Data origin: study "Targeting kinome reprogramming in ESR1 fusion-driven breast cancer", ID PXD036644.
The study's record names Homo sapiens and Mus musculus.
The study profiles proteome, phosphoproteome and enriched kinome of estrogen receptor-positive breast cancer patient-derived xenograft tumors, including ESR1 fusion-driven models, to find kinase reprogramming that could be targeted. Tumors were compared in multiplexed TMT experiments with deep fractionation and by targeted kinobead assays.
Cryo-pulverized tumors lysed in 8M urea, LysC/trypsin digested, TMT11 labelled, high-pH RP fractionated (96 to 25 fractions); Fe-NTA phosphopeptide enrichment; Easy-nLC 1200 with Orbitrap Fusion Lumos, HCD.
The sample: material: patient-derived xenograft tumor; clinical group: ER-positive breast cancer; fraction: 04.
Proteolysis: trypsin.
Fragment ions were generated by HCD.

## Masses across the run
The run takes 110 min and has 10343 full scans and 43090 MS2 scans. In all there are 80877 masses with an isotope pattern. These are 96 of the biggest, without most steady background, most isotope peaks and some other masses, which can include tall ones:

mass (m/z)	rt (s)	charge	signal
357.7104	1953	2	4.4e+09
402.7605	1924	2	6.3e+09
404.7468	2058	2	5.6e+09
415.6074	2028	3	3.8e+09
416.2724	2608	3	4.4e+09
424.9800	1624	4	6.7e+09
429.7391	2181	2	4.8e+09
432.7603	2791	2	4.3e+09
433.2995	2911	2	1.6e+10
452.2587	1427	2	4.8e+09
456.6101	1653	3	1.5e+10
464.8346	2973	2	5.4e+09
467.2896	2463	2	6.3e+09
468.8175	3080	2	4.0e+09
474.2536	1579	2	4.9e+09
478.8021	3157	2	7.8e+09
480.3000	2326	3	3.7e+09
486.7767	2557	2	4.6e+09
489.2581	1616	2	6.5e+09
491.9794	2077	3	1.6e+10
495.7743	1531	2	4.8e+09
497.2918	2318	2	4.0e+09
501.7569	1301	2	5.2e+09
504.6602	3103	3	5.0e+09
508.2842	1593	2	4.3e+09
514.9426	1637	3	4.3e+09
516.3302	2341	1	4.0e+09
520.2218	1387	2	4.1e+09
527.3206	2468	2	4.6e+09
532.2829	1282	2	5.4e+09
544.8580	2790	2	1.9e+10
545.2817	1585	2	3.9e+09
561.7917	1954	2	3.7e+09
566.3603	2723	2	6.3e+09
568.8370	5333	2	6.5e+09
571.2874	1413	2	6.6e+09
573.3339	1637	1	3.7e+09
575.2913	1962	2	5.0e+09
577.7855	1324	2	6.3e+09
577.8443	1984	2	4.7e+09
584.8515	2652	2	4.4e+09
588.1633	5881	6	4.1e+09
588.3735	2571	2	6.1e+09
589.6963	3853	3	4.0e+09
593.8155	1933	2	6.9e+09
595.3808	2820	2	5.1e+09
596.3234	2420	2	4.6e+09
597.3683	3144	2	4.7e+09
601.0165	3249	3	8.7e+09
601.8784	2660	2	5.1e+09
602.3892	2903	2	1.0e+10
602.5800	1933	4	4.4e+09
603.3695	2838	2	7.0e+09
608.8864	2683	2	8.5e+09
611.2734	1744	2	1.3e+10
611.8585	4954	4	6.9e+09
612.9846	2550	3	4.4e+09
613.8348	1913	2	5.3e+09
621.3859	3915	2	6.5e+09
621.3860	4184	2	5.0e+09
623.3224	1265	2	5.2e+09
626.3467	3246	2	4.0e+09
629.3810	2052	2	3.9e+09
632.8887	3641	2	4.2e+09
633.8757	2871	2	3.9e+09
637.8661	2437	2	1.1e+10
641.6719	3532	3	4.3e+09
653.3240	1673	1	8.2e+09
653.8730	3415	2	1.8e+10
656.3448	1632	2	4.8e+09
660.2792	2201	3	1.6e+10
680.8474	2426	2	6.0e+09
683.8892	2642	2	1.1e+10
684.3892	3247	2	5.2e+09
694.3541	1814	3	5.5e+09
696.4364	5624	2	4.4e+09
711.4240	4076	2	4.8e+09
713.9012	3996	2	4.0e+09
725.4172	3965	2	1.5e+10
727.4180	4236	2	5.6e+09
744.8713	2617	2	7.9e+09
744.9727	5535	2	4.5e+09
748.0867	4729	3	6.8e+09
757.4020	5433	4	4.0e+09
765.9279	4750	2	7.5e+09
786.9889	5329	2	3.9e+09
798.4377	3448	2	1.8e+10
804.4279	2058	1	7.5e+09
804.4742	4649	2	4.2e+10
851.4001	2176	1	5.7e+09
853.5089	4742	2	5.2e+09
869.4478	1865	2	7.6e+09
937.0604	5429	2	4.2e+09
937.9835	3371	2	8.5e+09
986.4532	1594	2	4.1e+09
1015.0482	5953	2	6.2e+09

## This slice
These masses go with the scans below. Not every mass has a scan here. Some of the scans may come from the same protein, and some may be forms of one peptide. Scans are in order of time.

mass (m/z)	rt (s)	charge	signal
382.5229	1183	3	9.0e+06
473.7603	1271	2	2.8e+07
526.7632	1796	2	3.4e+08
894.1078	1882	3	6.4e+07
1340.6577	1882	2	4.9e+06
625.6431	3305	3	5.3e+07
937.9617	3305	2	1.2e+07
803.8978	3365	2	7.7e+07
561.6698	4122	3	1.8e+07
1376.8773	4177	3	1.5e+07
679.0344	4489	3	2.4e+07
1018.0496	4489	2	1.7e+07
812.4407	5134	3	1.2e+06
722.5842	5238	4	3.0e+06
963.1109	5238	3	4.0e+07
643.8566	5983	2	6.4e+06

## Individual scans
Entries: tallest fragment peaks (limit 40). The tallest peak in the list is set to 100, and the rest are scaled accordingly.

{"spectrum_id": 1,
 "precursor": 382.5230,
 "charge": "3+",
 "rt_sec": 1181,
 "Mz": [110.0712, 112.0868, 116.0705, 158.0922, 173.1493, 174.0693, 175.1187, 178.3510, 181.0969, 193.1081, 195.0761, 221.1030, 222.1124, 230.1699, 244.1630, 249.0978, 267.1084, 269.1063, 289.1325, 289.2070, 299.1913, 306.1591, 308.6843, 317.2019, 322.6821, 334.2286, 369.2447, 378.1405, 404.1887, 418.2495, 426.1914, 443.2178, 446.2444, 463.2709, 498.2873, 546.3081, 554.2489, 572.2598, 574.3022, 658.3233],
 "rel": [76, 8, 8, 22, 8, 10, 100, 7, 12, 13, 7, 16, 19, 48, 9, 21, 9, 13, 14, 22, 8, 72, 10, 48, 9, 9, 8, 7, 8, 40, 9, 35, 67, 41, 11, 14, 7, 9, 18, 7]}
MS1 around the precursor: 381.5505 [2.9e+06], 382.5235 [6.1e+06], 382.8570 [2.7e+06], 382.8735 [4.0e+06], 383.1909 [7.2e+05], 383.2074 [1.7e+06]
Peptide call: (+229.16)-SEQEHMR
Conf.: confident, 99%
Peak assignments: 175.1187 is y1, 110.0712 is imm H, 306.1591 is y2, 446.2444 is b2, 317.2019 is b1, 230.1699 is cleaved tag, 418.2495 is a2, 443.2178 is y3, 158.0922 is y1-NH3, 289.2070 is a1, 249.0978 is internal EH-H2O, 222.1124 is y3(2+), 574.3022 is b3, 289.1325 is y2-NH3, 546.3081 is a3, 269.1063 is internal HM, 572.2598 is y4, 426.1914 is y3-NH3, 267.1084 is internal EH, 112.0868 is imm R-NH3, 554.2489 is y4-H2O

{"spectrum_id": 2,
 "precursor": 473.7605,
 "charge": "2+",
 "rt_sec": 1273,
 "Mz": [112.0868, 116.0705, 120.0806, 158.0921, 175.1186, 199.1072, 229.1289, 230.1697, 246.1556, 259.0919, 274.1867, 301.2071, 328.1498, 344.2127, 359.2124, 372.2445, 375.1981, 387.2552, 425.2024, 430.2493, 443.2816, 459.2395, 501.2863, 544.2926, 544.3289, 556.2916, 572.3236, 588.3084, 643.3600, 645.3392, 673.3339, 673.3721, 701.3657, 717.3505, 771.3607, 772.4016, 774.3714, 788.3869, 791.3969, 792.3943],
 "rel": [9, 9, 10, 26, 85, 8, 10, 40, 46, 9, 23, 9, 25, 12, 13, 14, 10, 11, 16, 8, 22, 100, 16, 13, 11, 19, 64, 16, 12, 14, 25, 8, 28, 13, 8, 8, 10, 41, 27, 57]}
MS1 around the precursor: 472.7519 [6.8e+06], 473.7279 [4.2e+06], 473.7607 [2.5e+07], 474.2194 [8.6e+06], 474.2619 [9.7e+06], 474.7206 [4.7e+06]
Peptide call: (+229.16)-EAAAEAR
Conf.: tentative, 55%
Other contenders: (+229.16)-AAAEEAR [doubtful, 30%]
Peak assignments for the first candidate: 175.1186 is y1, 572.3236 is b4, 246.1556 is y2, 230.1697 is cleaved tag, 701.3657 is b5, 158.0921 is y1-NH3, 501.2863 is b3, 588.3084 is y6, 359.2124 is b1, 544.3289 is a4, 375.1981 is y3, 229.1289 is y2-NH3, 112.0868 is imm R-NH3, 673.3721 is a5, 772.4016 is b6, 430.2493 is b2

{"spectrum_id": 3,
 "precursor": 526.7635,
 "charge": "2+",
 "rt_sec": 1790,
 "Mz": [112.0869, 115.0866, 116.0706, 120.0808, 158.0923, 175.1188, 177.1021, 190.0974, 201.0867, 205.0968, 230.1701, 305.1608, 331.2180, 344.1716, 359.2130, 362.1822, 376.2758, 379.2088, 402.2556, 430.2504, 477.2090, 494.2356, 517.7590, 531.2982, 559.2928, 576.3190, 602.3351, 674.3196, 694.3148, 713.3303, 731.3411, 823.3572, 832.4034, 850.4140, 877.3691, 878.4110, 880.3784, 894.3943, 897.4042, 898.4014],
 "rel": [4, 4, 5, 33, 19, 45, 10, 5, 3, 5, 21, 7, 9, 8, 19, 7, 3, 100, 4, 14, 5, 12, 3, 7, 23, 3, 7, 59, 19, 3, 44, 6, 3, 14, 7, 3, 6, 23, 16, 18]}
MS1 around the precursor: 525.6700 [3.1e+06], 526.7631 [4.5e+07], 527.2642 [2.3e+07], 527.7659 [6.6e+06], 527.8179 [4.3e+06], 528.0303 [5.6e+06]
Peptide call: (+229.16)-EAEDGFR
Conf.: confident, 99%
Peak assignments: 379.2088 is y3, 674.3196 is b4, 175.1188 is y1, 731.3411 is b5, 120.0808 is imm F, 559.2928 is b3, 230.1701 is cleaved tag, 158.0923 is y1-NH3, 359.2130 is b1, 694.3148 is y6, 430.2504 is b2, 850.4140 is a6, 494.2356 is y4, 177.1021 is internal GF-CO, 331.2180 is a1, 305.1608 is y2-NH3, 362.1822 is y3-NH3, 531.2982 is a3, 477.2090 is y4-NH3, 205.0968 is internal GF, 112.0869 is imm R-NH3, 402.2556 is a2, 201.0867 is internal AE, 878.4110 is b6, 713.3303 is b5-H2O, 517.7590 is p-H2O(2+)

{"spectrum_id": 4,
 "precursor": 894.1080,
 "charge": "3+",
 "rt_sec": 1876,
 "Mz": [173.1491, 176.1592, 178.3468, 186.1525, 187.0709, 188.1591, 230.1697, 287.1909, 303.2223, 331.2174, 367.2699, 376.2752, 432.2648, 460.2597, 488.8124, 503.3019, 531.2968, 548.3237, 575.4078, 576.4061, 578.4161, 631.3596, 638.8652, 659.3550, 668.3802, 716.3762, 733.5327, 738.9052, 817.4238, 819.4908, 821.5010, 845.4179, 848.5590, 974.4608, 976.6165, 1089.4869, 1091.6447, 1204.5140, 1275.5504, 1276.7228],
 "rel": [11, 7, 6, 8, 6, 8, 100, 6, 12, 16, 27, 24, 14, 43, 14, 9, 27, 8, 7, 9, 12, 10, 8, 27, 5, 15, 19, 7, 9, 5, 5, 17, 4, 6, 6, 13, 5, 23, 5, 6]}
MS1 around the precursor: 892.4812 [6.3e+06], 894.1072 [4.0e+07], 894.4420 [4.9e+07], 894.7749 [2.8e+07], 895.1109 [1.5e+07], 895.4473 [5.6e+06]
Peptide call: (+229.16)-TEAQGEEDDAEGQDQDK(+229.16)K(+229.16)
Conf.: confident, 99%
Peak assignments: 230.1697 is cleaved tag, 460.2597 is b2, 659.3550 is b4, 531.2968 is b3, 367.2699 is y2(2+), 376.2752 is y1, 1204.5140 is b9, 733.5327 is y2, 845.4179 is b6, 331.2174 is b1, 716.3762 is b5, 488.8124 is y4(2+), 432.2648 is a2, 1089.4869 is b8, 303.2223 is a1, 631.3596 is a4, 503.3019 is a3, 817.4238 is a6, 638.8652 is y7(2+), 738.9052 is y9(2+), 976.6165 is y4, 974.4608 is b7, 1276.7228 is y7, 187.0709 is internal GE, 1275.5504 is b10, 1091.6447 is y5, 848.5590 is y3

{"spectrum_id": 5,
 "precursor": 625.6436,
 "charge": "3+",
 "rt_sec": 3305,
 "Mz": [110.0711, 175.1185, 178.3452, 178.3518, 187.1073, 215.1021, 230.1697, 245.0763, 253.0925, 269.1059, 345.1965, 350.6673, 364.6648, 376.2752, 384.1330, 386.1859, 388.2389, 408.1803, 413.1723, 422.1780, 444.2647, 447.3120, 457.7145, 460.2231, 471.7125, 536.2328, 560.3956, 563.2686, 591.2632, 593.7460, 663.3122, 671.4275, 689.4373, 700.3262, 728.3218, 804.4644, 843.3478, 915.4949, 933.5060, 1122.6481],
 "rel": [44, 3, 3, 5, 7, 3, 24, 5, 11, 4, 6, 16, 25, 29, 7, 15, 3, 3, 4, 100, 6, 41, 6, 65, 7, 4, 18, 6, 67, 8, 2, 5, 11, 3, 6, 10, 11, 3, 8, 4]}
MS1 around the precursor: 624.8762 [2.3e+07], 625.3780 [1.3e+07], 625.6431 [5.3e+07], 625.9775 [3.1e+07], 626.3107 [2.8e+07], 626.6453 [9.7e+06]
Peptide call: (+229.16)-DDMHDVEDELAK(+229.16)
Conf.: confident, 99%
Peak assignments: 422.1780 is b5(2+), 591.2632 is b3, 460.2231 is b2, 110.0711 is imm H, 447.3120 is y2, 376.2752 is y1, 364.6648 is b4(2+), 230.1697 is cleaved tag, 560.3956 is y3, 843.3478 is b5, 253.0925 is internal HD, 689.4373 is y4, 804.4644 is y5, 593.7460 is b8(2+), 933.5060 is y6, 187.1073 is internal DV-CO, 384.1330 is internal DMH, 471.7125 is b6(2+), 728.3218 is b4, 563.2686 is a3, 345.1965 is b1, 671.4275 is y4-H2O, 245.0763 is internal ED, 536.2328 is b7(2+), 269.1059 is internal MH, 413.1723 is b5-H2O(2+), 700.3262 is a4, 915.4949 is y6-H2O, 215.1021 is internal DV

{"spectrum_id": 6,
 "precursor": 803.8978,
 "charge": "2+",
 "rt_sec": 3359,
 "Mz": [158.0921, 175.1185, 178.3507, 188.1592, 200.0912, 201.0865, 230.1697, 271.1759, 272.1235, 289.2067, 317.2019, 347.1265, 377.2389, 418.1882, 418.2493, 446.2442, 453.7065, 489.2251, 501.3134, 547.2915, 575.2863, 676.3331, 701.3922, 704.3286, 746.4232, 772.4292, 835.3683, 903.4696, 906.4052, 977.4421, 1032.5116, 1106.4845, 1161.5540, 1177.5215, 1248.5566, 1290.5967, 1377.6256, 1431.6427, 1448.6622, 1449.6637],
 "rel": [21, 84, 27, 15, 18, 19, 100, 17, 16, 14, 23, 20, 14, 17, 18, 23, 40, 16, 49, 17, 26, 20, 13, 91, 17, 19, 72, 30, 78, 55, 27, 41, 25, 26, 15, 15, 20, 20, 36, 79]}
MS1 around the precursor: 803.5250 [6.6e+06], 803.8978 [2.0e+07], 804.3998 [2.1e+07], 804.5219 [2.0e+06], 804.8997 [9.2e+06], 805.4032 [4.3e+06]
Peptide call: (+229.16)-SEEEMAAEAAALR
Conf.: confident, 99%
Peak assignments: 230.1697 is cleaved tag, 704.3286 is b4, 175.1185 is y1, 906.4052 is b6, 835.3683 is b5, 977.4421 is b7, 501.3134 is y5, 1106.4845 is b8, 903.4696 is y9, 1032.5116 is y10, 1177.5215 is b9, 575.2863 is b3, 1161.5540 is y11, 446.2442 is b2, 317.2019 is b1, 158.0921 is y1-NH3, 676.3331 is a4, 772.4292 is y8, 201.0865 is internal AE, 418.2493 is a2, 547.2915 is a3, 271.1759 is y2-NH3, 272.1235 is internal AAE, 1290.5967 is y12, 1248.5566 is b10, 289.2067 is a1, 701.3922 is y7

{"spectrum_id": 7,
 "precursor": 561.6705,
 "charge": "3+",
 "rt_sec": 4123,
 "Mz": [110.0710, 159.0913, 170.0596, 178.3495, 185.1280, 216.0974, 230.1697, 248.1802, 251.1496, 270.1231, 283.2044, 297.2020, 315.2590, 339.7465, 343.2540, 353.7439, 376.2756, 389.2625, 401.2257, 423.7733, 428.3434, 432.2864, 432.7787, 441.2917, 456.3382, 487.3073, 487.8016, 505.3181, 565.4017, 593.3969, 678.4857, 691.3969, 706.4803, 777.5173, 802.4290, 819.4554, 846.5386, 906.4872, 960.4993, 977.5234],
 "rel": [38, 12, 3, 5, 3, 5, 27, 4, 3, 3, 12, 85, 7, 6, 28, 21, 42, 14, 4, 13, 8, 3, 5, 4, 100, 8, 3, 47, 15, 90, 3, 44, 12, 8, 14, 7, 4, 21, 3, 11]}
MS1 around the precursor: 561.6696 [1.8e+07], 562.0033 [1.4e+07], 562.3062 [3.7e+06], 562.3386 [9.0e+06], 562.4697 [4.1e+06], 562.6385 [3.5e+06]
Peptide call: (+229.16)-LIHLASQWEK(+229.16)
Conf.: confident, 99%
Peak assignments: 456.3382 is b2, 593.3969 is b3, 297.2020 is b3(2+), 505.3181 is y2, 691.3969 is y3, 376.2756 is y1, 110.0710 is imm H, 343.2540 is b1, 230.1697 is cleaved tag, 906.4872 is y5, 353.7439 is b4(2+), 565.4017 is a3, 389.2625 is b5(2+), 802.4290 is y4-NH3, 423.7733 is b6-H2O(2+), 159.0913 is imm W, 706.4803 is b4, 977.5234 is y6, 777.5173 is b5, 487.3073 is y2-H2O, 428.3434 is a2, 315.2590 is a1, 819.4554 is y4, 432.7787 is b6(2+), 216.0974 is internal SQ, 846.5386 is b6-H2O, 401.2257 is y4-H2O(2+), 251.1496 is internal IH, 678.4857 is a4, 487.8016 is b7-H2O(2+), 185.1280 is internal LA, 960.4993 is y6-NH3

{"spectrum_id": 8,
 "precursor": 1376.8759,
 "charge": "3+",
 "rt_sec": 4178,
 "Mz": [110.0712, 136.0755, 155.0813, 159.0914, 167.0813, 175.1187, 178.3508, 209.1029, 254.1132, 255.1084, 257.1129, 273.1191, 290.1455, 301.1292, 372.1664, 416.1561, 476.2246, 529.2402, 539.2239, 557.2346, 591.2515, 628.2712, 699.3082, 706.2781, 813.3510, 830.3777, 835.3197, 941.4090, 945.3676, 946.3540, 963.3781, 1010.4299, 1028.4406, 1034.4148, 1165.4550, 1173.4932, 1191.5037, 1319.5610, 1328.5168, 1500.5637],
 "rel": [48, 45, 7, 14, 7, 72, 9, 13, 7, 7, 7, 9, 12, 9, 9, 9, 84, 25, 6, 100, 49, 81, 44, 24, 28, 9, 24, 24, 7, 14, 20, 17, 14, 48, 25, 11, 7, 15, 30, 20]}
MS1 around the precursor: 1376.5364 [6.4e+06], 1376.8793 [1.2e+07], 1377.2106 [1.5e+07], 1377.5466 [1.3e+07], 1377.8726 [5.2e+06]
Peptide call: (+42.01)-VDYHAANQAYQYGP(+15.99)SSGGNGTGGGGGM(+15.99)GDYMAQEDDWDR
Conf.: fairly confident, 90%
Peak assignments: 557.2346 is b4, 476.2246 is y3, 628.2712 is b5, 175.1187 is y1, 591.2515 is y4, 1034.4148 is y8, 110.0712 is imm H, 136.0755 is imm Y, 699.3082 is b6, 1328.5168 is y10, 813.3510 is b7, 529.2402 is a4, 1165.4550 is y9, 835.3197 is y6, 941.4090 is b8, 706.2781 is y5, 963.3781 is y7, 1500.5637 is y12, 946.3540 is y7-NH3, 159.0914 is imm W, 209.1029 is internal HA, 290.1455 is y2, 416.1561 is internal DYH, 273.1191 is y2-NH3, 372.1664 is internal YHA, 301.1292 is internal YH, 945.3676 is y7-H2O, 257.1129 is b2, 539.2239 is b4-H2O

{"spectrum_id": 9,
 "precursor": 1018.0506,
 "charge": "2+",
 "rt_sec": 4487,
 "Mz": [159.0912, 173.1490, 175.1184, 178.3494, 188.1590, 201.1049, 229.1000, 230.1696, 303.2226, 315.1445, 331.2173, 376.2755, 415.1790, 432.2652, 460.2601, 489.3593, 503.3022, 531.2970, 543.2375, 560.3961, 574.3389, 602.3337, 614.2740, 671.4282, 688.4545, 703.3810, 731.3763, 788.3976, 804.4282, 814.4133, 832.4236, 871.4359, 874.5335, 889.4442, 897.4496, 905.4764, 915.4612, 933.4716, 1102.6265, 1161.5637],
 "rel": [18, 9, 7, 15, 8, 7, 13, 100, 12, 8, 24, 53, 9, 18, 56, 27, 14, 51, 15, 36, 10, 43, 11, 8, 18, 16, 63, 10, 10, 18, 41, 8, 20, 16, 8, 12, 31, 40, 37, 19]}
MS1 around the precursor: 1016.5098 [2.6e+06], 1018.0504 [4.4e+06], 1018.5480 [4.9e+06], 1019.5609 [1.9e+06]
Peptide call: (+229.16)-TEAAETTPMWQALK(+229.16)
Conf.: confident, 99%
Peak assignments: 230.1696 is cleaved tag, 731.3763 is b5, 460.2601 is b2, 376.2755 is y1, 531.2970 is b3, 602.3337 is b4, 832.4236 is b6, 933.4716 is b7, 1102.6265 is y7, 560.3961 is y3, 915.4612 is b7-H2O, 489.3593 is y2, 331.2173 is b1, 874.5335 is y5, 1161.5637 is b9, 159.0912 is imm W, 432.2652 is a2, 688.4545 is y4, 814.4133 is b6-H2O, 703.3810 is a5, 543.2375 is internal PMWQ, 503.3022 is a3, 229.1000 is internal PM, 303.2226 is a1, 905.4764 is a7, 614.2740 is internal PMWQA, 574.3389 is a4, 804.4282 is a6, 415.1790 is internal PMW, 315.1445 is internal WQ, 671.4282 is y4-NH3, 201.1049 is internal PM-CO

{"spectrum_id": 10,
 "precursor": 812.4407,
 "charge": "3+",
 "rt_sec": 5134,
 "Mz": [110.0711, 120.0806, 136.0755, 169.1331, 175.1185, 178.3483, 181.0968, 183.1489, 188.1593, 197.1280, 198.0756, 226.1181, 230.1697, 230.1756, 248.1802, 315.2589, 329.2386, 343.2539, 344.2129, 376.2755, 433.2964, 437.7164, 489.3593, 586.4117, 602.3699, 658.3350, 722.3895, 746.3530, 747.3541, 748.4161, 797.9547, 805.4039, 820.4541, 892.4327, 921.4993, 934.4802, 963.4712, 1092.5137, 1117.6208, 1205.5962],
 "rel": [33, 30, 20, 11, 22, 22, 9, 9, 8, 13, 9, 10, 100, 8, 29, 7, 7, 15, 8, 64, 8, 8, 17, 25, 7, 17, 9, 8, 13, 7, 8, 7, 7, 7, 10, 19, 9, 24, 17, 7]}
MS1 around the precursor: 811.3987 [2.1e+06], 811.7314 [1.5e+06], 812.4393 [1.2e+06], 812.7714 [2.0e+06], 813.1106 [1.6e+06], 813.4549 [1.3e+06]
Peptide call: (+229.16)-ENANFSAELLPVTC(+57.02)GNLK(+229.16)
Conf.: fairly confident, 90%
Peak assignments: 230.1697 is cleaved tag, 376.2755 is y1, 120.0806 is imm F, 1092.5137 is b8, 658.3350 is b4, 1117.6208 is y8, 489.3593 is y2, 921.4993 is y6, 963.4712 is b7, 805.4039 is b5, 820.4541 is y5, 892.4327 is b6, 1205.5962 is b9

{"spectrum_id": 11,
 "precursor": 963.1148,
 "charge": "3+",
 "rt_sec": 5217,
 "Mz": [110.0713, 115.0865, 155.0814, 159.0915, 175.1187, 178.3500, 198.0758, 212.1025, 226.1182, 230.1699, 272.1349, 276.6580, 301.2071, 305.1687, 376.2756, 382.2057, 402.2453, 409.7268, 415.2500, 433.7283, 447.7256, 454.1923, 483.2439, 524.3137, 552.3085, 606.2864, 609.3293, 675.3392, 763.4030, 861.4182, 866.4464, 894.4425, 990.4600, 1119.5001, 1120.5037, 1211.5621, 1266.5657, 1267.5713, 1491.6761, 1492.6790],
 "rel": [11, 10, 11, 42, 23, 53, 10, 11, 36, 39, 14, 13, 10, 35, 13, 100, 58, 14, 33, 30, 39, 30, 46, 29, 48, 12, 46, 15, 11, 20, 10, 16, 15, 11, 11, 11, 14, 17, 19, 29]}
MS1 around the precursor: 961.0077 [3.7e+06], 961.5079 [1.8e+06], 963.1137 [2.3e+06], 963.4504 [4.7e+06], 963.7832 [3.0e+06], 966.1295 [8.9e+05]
Peptide call: (+229.16)-ANHGPGMAMNWPQFEEWSADLNR
Conf.: confident, 99%
Peak assignments: 382.2057 is b6(2+), 402.2453 is y3, 552.3085 is b3, 609.3293 is b4, 483.2439 is b8(2+), 159.0915 is imm W, 230.1699 is cleaved tag, 447.7256 is b7(2+), 226.1182 is internal PQ, 305.1687 is b4(2+), 415.2500 is b2, 524.3137 is a3, 1492.6790 is y12+i, 175.1187 is y1, 861.4182 is y7, 1491.6761 is y12, 1267.5713 is y10+i, 894.4425 is b7, 990.4600 is y8, 675.3392 is y6, 1266.5657 is y10, 272.1349 is y2-NH3, 276.6580 is b3(2+), 1120.5037 is y9+i, 110.0713 is imm H, 155.0814 is internal GP, 212.1025 is internal GPG, 1119.5001 is y9, 763.4030 is b6, 301.2071 is b1, 866.4464 is a7

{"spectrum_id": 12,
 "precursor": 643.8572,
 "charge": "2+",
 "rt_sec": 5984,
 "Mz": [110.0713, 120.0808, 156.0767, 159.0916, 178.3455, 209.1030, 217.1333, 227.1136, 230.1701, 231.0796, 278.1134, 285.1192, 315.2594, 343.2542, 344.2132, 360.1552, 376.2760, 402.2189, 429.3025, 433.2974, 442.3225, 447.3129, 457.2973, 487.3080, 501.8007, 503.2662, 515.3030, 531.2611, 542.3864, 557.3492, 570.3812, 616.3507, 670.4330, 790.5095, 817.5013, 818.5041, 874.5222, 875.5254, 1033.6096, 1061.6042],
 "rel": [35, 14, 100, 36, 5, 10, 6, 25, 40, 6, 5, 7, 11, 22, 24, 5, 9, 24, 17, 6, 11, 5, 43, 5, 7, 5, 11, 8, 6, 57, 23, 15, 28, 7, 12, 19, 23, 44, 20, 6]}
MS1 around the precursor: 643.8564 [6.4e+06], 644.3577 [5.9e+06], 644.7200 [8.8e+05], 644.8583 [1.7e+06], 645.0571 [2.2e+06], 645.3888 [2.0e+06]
Peptide call: (+229.16)-LVDLFGWAH
Conf.: confident, 99%
Peak assignments: 156.0767 is y1, 557.3492 is b3, 230.1701 is cleaved tag, 159.0916 is imm W, 110.0713 is imm H, 670.4330 is b4, 227.1136 is y2, 874.5222 is b6, 343.2542 is b1, 120.0808 is imm F, 817.5013 is b5, 442.3225 is b2, 315.2594 is a1, 209.1030 is y2-H2O

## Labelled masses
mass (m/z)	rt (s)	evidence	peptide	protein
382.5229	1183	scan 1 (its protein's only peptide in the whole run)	(+229.16)-SEQEHMR	LMTK2 (rests on one peptide)
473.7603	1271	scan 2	(+229.16)-EAAAEAR (uncertain)	-
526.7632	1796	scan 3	(+229.16)-EAEDGFR	PACSIN2 (or a close relative)
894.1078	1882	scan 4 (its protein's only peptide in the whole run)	(+229.16)-TEAQGEEDDAEGQDQDK(+229.16)K(+229.16)	AP3D1 (or a close relative) (rests on one peptide)
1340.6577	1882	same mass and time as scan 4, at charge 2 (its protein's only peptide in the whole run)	(+229.16)-TEAQGEEDDAEGQDQDK(+229.16)K(+229.16)	AP3D1 (or a close relative) (rests on one peptide)
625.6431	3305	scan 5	(+229.16)-DDMHDVEDELAK(+229.16)	ADD3
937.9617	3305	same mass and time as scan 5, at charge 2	(+229.16)-DDMHDVEDELAK(+229.16)	ADD3
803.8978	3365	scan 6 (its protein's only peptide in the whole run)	(+229.16)-SEEEMAAEAAALR	FHIT (rests on one peptide)
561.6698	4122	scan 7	(+229.16)-LIHLASQWEK(+229.16)	Ccdc22
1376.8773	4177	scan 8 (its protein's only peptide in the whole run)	(+42.01)-VDYHAANQAYQYGP(+15.99)SSGGNGTGGGGGM(+15.99)GDYMAQEDDWDR	Actn4 (rests on one peptide)
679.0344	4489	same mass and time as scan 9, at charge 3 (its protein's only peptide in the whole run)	(+229.16)-TEAAETTPMWQALK(+229.16)	SLC35B2 (rests on one peptide)
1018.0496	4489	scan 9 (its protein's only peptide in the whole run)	(+229.16)-TEAAETTPMWQALK(+229.16)	SLC35B2 (rests on one peptide)
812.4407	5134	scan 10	(+229.16)-ENANFSAELLPVTC(+57.02)GNLK(+229.16)	Sp140
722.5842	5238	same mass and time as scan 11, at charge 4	(+229.16)-ANHGPGMAMNWPQFEEWSADLNR	PACSIN2
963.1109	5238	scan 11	(+229.16)-ANHGPGMAMNWPQFEEWSADLNR	PACSIN2
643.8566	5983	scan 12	(+229.16)-LVDLFGWAH	ADD3

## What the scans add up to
- Scans 3 and 11: 2 peptides of Protein kinase C and casein kinase substrate in neurons protein 2 (PACSIN2, Q9UNF0, Homo sapiens). These scans cover residues 133-139 and 288-310 of its 486 residues. 1 of the peptides could also come from a close relative.
- Scans 5 and 12: 2 peptides of Gamma-adducin (ADD3, Q9UEY8, Homo sapiens). These scans cover residues 147-155 and 633-644 of its 706 residues.